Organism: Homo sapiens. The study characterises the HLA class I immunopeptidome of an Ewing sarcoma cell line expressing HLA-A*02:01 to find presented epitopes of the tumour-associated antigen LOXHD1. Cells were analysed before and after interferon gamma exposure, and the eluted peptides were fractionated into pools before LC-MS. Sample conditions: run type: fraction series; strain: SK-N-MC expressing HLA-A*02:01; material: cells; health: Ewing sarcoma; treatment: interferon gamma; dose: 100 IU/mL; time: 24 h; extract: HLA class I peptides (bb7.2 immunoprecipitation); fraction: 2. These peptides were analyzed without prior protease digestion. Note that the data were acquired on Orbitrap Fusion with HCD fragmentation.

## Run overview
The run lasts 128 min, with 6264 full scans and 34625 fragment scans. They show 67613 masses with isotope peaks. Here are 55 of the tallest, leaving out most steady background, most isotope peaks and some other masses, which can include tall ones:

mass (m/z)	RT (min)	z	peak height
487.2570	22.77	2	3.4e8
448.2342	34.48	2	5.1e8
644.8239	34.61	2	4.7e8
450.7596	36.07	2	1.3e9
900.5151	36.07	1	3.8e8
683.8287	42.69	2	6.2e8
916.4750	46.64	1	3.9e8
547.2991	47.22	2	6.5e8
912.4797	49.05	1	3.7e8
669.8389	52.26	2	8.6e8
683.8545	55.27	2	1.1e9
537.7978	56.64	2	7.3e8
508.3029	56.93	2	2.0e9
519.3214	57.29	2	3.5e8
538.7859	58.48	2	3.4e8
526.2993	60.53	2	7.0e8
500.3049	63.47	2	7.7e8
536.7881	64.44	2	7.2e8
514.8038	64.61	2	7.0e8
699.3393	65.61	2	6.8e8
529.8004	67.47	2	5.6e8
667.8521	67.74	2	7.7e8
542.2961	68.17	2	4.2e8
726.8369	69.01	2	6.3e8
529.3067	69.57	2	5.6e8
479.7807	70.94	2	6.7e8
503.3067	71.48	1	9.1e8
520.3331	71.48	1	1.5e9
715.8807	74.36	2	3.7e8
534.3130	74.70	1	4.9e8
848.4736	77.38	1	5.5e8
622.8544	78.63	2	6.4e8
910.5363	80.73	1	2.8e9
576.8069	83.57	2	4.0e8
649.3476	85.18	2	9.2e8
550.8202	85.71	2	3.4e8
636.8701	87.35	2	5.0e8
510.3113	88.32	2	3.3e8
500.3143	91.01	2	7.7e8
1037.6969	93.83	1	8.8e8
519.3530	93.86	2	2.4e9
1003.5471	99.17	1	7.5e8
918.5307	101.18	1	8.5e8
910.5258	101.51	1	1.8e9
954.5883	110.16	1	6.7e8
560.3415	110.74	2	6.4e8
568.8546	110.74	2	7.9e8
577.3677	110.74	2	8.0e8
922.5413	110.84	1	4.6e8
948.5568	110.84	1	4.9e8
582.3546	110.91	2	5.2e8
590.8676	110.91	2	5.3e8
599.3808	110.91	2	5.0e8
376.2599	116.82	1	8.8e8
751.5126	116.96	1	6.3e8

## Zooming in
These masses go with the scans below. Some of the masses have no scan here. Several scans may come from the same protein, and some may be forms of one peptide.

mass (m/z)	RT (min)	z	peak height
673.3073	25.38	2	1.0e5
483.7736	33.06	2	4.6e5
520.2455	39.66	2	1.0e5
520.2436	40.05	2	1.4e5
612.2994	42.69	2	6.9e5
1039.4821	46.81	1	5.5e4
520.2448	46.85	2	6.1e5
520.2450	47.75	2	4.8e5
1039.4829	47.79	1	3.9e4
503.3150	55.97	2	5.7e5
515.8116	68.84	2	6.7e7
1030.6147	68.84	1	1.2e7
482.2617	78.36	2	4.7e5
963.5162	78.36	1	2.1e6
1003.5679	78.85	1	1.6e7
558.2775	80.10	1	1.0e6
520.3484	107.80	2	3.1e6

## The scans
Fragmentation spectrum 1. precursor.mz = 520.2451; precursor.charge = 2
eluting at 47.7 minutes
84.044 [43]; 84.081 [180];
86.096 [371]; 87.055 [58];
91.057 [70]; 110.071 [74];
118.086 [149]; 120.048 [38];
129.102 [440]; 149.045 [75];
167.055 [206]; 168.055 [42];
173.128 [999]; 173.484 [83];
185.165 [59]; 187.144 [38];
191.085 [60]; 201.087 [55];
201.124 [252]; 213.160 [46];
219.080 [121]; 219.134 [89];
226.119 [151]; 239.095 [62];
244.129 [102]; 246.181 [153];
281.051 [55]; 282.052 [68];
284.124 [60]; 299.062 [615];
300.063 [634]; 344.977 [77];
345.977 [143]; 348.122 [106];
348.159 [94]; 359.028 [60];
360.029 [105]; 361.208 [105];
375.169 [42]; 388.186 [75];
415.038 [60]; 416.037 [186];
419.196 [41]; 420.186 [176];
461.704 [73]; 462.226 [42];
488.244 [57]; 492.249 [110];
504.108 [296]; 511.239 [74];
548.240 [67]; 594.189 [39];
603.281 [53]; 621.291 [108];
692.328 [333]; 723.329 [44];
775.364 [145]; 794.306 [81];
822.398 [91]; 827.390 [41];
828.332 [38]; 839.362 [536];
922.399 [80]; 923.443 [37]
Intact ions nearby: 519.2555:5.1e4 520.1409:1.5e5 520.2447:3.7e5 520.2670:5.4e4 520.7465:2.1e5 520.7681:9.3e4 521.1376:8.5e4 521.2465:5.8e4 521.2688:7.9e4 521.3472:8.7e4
Marked peaks:
  84.044 imm. E-H2O
  84.081 imm. K-NH3
  86.096 imm. L/I
  118.086 y(1)
  173.128 a(2)
  191.085 int. M[Oxidation]A-CO
  201.087 int. AE
  201.124 b(2)
  219.080 int. M[Oxidation]A
  244.129 int. DK
  246.181 y(2)
  348.122 int. M[Oxidation]AE
  348.159 b(3)
  361.208 y(3)
  375.169 int. MDK
  388.186 y(7)-CH4SO 2+
  419.196 b(4)
  420.186 y(7) 2+
  461.704 b(8) 2+
  488.244 prec-CH4SO 2+
  492.249 y(4)
  511.239 prec-H2O 2+
  548.240 b(5)
  603.281 y(5)-H2O
  621.291 y(5)
  692.328 y(6)
  775.364 y(7)-CH4SO
  794.306 b(7)
  839.362 y(7)
  922.399 b(8)
Proposed peptide: SLM[Oxidation]AEMDKV - 99%
Source protein: SPATS2-like protein (SPATS2L, Q9NUQ6)

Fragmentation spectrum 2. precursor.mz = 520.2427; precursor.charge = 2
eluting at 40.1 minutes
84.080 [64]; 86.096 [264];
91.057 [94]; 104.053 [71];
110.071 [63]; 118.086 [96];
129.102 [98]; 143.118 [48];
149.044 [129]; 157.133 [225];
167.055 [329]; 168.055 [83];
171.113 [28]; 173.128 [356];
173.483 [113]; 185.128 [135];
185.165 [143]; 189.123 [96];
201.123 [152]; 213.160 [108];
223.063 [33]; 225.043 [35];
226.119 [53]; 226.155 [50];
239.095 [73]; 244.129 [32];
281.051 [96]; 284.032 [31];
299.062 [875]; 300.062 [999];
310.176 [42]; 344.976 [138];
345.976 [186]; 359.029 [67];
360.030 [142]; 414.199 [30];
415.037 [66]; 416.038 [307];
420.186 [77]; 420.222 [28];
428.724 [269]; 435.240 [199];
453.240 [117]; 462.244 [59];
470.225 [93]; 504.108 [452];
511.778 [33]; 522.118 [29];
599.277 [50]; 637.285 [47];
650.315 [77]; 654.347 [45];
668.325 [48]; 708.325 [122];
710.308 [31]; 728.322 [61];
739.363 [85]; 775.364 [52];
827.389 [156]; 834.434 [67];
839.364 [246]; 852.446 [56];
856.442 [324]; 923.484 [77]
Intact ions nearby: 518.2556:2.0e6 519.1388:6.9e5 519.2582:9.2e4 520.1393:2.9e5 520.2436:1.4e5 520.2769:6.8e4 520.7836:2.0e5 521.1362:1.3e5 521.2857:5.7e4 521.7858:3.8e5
The same precursor as scan 1, but 8 min earlier. A modification may sit on another residue here, which would move the fragments between the two sites. Shared peaks include scan 1's b(2), y(1), y(7) and y(7) 2+.
Marked peaks:
  84.080 imm. K-NH3
  86.096 imm. L/I
  104.053 imm. M
  118.086 y(1)
  173.128 a(2)
  201.123 b(2)
  420.186 y(7) 2+
  637.285 y(5)
  708.325 y(6)
  775.364 y(7)-CH4SO
  839.364 y(7)
Proposed peptide: SLMAEM[Oxidation]DKV - 95%
Source protein: SPATS2-like protein (SPATS2L, Q9NUQ6)

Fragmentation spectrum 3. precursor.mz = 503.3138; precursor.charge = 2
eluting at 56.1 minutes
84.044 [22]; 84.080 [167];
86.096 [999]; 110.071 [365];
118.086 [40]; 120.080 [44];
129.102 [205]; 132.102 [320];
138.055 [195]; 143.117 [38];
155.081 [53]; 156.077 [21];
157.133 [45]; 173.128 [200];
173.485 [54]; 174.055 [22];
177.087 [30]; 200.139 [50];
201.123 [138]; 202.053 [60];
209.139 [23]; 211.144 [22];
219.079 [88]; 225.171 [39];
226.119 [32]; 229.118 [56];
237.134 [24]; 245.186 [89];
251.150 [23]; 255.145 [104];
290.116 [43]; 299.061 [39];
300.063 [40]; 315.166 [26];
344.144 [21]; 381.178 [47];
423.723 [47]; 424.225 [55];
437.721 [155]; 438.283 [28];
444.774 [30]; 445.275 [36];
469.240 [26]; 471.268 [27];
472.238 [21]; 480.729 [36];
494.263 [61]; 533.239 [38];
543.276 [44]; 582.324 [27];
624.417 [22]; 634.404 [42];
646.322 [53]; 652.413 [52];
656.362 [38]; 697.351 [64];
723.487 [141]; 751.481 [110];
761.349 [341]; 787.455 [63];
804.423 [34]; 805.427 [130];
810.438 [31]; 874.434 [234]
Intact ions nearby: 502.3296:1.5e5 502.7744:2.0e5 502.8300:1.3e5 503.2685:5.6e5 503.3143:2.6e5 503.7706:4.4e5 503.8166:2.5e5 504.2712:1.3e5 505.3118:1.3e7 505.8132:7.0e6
Marked peaks:
  86.096 imm. L/I
  110.071 imm. H
  118.086 y(1)
  237.134 y(2)-H2O
  255.145 y(2)
  438.283 b(4)
  444.774 b(8) 2+
  624.417 a(6)
  634.404 b(6)-H2O
  652.413 b(6)
  723.487 a(7)
  751.481 b(7)
Proposed peptide: RLPALTVHV - 99%
Source protein: Prosaposin (PSAP, P07602)

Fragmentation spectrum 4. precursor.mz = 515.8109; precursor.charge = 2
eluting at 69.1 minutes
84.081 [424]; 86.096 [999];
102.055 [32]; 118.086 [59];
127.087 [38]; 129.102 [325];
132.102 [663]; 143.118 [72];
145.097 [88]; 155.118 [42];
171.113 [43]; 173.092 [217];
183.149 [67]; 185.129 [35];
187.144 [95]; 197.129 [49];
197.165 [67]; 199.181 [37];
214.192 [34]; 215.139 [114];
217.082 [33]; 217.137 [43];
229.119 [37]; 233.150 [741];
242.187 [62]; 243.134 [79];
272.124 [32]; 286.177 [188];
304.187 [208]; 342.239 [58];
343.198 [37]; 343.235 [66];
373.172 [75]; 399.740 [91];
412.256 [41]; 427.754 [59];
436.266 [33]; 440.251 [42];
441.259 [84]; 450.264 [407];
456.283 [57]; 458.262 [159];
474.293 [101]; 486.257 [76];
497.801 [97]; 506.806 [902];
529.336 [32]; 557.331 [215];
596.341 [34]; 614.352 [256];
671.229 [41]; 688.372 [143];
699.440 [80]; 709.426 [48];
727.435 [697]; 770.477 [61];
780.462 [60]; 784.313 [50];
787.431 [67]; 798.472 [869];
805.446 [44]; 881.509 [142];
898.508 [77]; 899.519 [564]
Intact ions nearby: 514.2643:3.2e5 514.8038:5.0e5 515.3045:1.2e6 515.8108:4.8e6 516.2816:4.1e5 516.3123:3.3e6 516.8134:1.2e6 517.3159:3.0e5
Marked peaks:
  84.081 imm. K-NH3
  86.096 imm. L/I
  132.102 y(1)
  143.118 int. GI-CO
  145.097 int. AT-CO
  171.113 int. GI
  173.092 int. AT
  185.129 int. IA
  214.192 a(2)
  215.139 y(2)-H2O
  217.082 int. TD
  233.150 y(2)
  242.187 b(2)
  272.124 int. DVG
  286.177 y(3)-H2O
  304.187 y(3)
  343.198 int. GIAT
  343.235 b(3)
  373.172 int. TDVG
  399.740 b(8) 2+
  440.251 b(4)-H2O
  441.259 b(9)-H2O 2+
  450.264 b(9) 2+
  456.283 y(5)-H2O
  458.262 b(4)
  474.293 y(5)
  506.806 prec-H2O 2+
  529.336 a(5)
  557.331 b(5)
  596.341 b(6)-H2O
  614.352 b(6)
  699.440 a(7)
  709.426 b(7)-H2O
  727.435 b(7)
  770.477 a(8)
  780.462 b(8)-H2O
  798.472 b(8)
  881.509 b(9)-H2O
  899.519 b(9)
Proposed peptide: KLTDVGIATL - 99%
Source protein: Alpha-protein kinase 2 (ALPK2, Q86TB3)

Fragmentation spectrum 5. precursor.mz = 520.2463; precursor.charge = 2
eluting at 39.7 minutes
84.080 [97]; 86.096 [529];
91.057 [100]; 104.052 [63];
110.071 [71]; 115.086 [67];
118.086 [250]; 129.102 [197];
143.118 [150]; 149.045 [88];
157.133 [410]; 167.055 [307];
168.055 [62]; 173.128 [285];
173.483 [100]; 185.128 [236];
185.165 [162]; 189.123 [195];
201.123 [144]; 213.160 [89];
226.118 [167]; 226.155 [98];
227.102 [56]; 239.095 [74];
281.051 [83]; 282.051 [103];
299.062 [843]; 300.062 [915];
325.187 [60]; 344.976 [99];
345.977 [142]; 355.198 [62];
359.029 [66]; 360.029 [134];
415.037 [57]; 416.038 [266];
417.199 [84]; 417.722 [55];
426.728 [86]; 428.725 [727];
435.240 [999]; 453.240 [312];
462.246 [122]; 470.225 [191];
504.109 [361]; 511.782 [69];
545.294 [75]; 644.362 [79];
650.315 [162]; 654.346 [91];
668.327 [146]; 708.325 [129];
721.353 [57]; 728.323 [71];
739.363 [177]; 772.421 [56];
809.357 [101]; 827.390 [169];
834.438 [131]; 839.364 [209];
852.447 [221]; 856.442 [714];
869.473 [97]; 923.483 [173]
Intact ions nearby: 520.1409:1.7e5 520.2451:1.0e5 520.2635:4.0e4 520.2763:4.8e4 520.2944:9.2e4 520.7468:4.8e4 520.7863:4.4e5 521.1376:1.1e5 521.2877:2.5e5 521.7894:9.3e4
Same precursor as scan 1, but 8 min earlier. A modification may sit on another residue here, which would move the fragments between the two sites. Shared peaks include that scan's b(2), y(1) and y(7).
Marked peaks:
  84.080 imm. K-NH3
  86.096 imm. L/I
  104.052 imm. M
  118.086 y(1)
  173.128 a(2)
  201.123 b(2)
  708.325 y(6)
  839.364 y(7)
Proposed peptide: SLMAEM[Oxidation]DKV - 90%
Source protein: SPATS2-like protein (SPATS2L, Q9NUQ6)
Apparently also in the isolation window: ALPKEDPTAV, charge 2, m/z 520.79; its peaks: b(2) 185.128, y(2) 189.123, b(6) 654.346, b(8) 852.447, y(8) 856.442, b(9) 923.483

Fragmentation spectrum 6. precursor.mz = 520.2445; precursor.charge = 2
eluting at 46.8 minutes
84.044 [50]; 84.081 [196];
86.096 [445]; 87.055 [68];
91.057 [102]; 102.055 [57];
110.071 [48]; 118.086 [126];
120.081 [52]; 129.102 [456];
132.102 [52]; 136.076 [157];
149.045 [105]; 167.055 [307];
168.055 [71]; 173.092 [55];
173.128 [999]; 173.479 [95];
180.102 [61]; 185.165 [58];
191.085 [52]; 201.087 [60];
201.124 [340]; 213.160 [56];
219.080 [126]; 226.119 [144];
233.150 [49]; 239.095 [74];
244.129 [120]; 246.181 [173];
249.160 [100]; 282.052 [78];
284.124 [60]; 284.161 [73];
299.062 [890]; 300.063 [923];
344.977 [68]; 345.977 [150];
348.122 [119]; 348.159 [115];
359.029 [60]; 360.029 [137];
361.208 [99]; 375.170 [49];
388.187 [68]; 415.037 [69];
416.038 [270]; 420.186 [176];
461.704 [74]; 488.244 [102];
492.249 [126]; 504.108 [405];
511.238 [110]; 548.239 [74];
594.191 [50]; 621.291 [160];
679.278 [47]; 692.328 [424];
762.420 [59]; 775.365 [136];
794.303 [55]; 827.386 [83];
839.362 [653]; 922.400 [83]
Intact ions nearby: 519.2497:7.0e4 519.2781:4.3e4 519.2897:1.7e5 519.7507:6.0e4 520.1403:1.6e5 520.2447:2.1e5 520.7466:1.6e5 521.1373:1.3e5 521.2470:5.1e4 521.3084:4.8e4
The same precursor as scan 1. Shared peaks include that scan's y(1), y(2), y(3), y(4), y(5), y(6), y(7) and y(7) 2+.
Marked peaks:
  84.044 imm. E-H2O
  84.081 imm. K-NH3
  86.096 imm. L/I
  102.055 imm. E
  118.086 y(1)
  173.128 a(2)
  201.124 b(2)
  246.181 y(2)
  284.161 b(3)-CH4SO
  348.122 int. M[Oxidation]AE
  348.159 b(3)
  361.208 y(3)
  375.170 int. MDK
  388.187 y(7)-CH4SO 2+
  420.186 y(7) 2+
  461.704 b(8) 2+
  488.244 prec-CH4SO 2+
  492.249 y(4)
  511.238 prec-H2O 2+
  548.239 b(5)
  621.291 y(5)
  679.278 b(6)
  692.328 y(6)
  775.365 y(7)-CH4SO
  794.303 b(7)
  839.362 y(7)
  922.400 b(8)
Proposed peptide: SLM[Oxidation]AEMDKV - 99%
Source protein: SPATS2-like protein (SPATS2L, Q9NUQ6)

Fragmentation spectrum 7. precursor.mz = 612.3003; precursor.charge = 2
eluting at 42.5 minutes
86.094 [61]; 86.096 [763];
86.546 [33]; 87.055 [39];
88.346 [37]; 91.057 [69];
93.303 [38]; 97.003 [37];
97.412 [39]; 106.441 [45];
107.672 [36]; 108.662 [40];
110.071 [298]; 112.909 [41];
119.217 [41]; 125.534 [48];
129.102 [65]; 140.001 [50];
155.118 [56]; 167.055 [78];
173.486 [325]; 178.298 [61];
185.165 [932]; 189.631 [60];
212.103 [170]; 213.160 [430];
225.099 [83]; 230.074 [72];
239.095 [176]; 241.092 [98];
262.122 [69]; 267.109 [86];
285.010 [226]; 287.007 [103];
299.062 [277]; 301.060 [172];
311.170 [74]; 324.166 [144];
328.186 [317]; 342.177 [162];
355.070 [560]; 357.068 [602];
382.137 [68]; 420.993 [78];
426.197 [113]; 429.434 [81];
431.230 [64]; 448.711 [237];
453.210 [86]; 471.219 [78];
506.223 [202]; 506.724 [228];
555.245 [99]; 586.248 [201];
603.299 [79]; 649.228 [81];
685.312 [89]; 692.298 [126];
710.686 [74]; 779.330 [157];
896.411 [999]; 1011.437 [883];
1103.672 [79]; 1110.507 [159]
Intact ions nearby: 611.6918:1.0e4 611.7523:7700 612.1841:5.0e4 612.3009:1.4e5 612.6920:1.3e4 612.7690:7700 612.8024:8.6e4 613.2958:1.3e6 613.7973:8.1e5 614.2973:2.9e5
Marked peaks:
  86.096 imm. L/I
  87.055 imm. N
  110.071 imm. H
  185.165 a(2)
  212.103 int. PN
  213.160 b(2)
  225.099 int. HS
  267.109 int. EH
  311.170 int. PNV
  324.166 y(3)-H2O
  328.186 b(3)
  342.177 y(3)
  382.137 int. DEH
  426.197 int. VDPN
  448.711 y(8) 2+
  453.210 y(4)-H2O
  471.219 y(4)
  506.223 y(9) 2+
  506.724 y(9) 2+ isotope
  555.245 int. PNVDE
  586.248 y(5)
  603.299 prec-H2O 2+
  685.312 y(6)
  692.298 int. PNVDEH
  896.411 y(8)
  1011.437 y(9)
  1110.507 y(10)
Proposed peptide: IVDPNVDEHSV - 99%
Source protein: Filamin-A (FLNA, P21333) (or a close relative)

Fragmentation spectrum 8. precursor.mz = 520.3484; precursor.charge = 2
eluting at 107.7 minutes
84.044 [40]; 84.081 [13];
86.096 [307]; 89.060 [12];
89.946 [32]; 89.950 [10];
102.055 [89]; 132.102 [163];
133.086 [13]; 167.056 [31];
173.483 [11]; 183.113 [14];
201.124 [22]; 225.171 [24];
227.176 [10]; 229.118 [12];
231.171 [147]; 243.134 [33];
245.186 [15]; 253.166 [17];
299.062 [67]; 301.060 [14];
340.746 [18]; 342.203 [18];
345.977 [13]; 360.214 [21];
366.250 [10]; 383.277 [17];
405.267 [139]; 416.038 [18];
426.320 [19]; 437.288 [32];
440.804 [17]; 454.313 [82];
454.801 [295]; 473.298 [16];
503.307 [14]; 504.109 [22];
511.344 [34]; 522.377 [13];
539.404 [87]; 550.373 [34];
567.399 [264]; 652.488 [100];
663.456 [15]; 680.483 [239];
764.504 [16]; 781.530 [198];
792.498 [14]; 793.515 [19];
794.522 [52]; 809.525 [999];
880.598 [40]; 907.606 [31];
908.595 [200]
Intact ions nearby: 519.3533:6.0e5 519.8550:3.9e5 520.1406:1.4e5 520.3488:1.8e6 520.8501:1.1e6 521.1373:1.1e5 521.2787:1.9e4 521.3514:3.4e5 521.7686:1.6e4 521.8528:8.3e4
Marked peaks:
  84.044 imm. E-H2O
  86.096 imm. L/I
  102.055 imm. E
  132.102 y(1)
  201.124 int. EV-CO
  227.176 int. LI
  229.118 int. EV
  231.171 y(2)
  243.134 int. LE
  253.166 b(2)-NH3
  340.746 b(6) 2+
  342.203 y(3)-H2O
  360.214 y(3)
  366.250 b(3)-NH3
  383.277 b(3)
  405.267 b(7) 2+
  426.320 a(4)
  437.288 b(4)-NH3
  454.313 b(4)
  454.801 b(8) 2+
  473.298 y(4)
  511.344 prec-H2O 2+
  539.404 a(5)
  550.373 b(5)-NH3
  567.399 b(5)
  652.488 a(6)
  663.456 b(6)-NH3
  680.483 b(6)
  781.530 a(7)
  792.498 b(7)-NH3
  809.525 b(7)
  880.598 a(8)
  908.595 b(8)
Proposed peptide: RLIALLEVL - 80% / ILRAILEVL - 15%
The evidence is split between these peptides.
Source protein: Filamin-A (FLNA, P21333) (or a close relative), if the peptide is right

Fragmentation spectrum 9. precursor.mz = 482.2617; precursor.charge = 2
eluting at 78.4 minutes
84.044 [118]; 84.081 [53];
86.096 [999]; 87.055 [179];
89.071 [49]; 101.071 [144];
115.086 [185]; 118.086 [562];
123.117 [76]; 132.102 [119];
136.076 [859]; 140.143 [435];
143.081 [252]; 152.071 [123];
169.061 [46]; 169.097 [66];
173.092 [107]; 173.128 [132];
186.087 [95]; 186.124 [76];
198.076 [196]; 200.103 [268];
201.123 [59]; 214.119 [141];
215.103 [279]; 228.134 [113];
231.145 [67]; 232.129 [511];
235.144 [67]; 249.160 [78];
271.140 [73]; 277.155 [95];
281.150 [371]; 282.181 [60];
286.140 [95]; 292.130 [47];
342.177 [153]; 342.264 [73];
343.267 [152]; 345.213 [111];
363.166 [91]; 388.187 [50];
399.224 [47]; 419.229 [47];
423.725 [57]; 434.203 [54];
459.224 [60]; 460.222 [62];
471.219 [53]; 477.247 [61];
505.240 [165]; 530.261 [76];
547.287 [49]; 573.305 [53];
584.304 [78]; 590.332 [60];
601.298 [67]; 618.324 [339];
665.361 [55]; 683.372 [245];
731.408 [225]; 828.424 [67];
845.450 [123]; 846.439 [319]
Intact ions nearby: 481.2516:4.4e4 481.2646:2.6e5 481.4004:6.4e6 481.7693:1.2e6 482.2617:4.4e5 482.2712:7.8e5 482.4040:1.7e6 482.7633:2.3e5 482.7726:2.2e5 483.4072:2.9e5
Marked peaks:
  84.044 imm. E-H2O
  86.096 imm. L/I
  101.071 imm. Q
  118.086 y(1)
  136.076 imm. Y
  169.061 b(2)-NH3
  186.087 b(2)
  281.150 y(2)
  286.140 int. GEV
  399.224 int. GEVL
  471.219 b(5)
  584.304 b(6)
  665.361 b(7)-H2O
  683.372 b(7)
  828.424 b(8)-H2O
  846.439 b(8)
Proposed peptide: GQGEVLVYV - 90%
Source protein: Filamin-A (FLNA, P21333)

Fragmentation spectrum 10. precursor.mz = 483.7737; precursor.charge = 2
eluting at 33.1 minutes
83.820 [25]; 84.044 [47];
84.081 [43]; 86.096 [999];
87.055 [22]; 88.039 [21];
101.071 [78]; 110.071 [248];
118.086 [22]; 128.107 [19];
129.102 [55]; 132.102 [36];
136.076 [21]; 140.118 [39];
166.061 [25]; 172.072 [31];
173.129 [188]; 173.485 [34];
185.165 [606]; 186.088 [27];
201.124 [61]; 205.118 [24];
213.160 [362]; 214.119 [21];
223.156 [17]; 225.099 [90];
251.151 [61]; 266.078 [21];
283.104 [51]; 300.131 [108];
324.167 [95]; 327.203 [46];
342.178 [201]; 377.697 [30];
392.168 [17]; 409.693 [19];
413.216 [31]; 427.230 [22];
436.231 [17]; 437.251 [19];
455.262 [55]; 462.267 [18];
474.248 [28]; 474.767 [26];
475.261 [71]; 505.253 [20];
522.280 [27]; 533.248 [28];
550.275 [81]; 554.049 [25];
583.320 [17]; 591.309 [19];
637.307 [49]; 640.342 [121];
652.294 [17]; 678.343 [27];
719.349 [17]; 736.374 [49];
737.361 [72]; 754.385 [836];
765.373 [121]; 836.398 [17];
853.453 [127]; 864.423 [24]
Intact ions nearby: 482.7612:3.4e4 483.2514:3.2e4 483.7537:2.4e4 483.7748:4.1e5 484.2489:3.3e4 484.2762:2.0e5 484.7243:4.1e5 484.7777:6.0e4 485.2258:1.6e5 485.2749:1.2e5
Marked peaks:
  84.044 imm. Q-NH3
  86.096 imm. L/I
  87.055 imm. N
  101.071 imm. Q
  110.071 imm. H
  118.086 y(1)
  172.072 int. NG
  185.165 a(2)
  186.088 int. GQ
  205.118 y(2)
  213.160 b(2)
  214.119 int. VN
  223.156 int. IH-CO
  225.099 int. HS
  251.151 int. IH
  300.131 int. NGQ
  324.167 y(3)-H2O
  327.203 b(3)
  342.178 y(3)
  377.697 y(7) 2+
  413.216 int. NGQI
  427.230 y(8) 2+
  436.231 int. GQIH
  437.251 y(4)-H2O
  455.262 y(4)
  474.767 prec-H2O 2+
  475.261 prec-NH3 2+
  583.320 y(5)
  640.342 y(6)
  736.374 y(7)-H2O
  737.361 y(7)-NH3
  754.385 y(7)
  853.453 y(8)
Proposed peptide: IVNGQIHSV - 99%
Source protein: Peroxisomal biogenesis factor 3 (PEX3, P56589)

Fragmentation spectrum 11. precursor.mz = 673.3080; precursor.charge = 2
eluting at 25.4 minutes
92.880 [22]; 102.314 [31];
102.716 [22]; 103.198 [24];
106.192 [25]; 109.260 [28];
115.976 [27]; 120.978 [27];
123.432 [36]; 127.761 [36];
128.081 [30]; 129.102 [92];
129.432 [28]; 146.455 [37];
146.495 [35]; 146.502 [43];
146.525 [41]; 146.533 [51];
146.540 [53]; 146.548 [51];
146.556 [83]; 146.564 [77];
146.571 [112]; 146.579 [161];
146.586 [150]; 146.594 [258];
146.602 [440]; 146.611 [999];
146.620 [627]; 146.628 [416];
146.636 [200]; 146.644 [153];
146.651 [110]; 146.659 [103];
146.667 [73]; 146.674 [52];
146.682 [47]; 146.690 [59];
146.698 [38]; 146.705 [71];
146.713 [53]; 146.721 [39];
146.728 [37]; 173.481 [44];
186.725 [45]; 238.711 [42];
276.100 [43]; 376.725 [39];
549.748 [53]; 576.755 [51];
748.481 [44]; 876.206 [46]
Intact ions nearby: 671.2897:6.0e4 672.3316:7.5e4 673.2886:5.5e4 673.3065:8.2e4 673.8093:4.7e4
Marked peaks: nothing assigned
Proposed peptide: unassigned

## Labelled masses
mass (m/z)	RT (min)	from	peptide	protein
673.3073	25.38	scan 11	not assigned	-
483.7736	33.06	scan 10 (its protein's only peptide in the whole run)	IVNGQIHSV	PEX3 (rests on one peptide)
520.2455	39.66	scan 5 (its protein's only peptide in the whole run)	SLMAEM[Oxidation]DKV	SPATS2L (rests on one peptide)
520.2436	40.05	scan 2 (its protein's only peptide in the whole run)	SLMAEM[Oxidation]DKV	SPATS2L (rests on one peptide)
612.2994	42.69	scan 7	IVDPNVDEHSV	FLNA (or a close relative)
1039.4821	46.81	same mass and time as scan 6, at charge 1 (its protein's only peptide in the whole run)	SLM[Oxidation]AEMDKV	SPATS2L (rests on one peptide)
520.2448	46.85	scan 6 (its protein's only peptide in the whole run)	SLM[Oxidation]AEMDKV	SPATS2L (rests on one peptide)
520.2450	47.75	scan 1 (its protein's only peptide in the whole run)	SLM[Oxidation]AEMDKV	SPATS2L (rests on one peptide)
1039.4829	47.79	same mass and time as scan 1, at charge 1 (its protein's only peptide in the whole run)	SLM[Oxidation]AEMDKV	SPATS2L (rests on one peptide)
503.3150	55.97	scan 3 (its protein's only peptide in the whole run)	RLPALTVHV	PSAP (rests on one peptide)
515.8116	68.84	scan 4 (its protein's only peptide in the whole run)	KLTDVGIATL	ALPK2 (rests on one peptide)
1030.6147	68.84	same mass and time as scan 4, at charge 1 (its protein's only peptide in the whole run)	KLTDVGIATL	ALPK2 (rests on one peptide)
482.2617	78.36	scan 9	GQGEVLVYV	FLNA
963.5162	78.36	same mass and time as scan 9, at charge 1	GQGEVLVYV	FLNA
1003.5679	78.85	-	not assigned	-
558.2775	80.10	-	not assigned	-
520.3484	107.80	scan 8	RLIALLEVL (uncertain)	FLNA (or a close relative), if the peptide is right

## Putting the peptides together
- Scans 7 and 9: 2 peptides of Filamin-A (FLNA, P21333). These scans cover residues 247-257 and 312-320 of its 2647 residues. 1 of the peptides could also come from a close relative. Scan 8 may belong here too.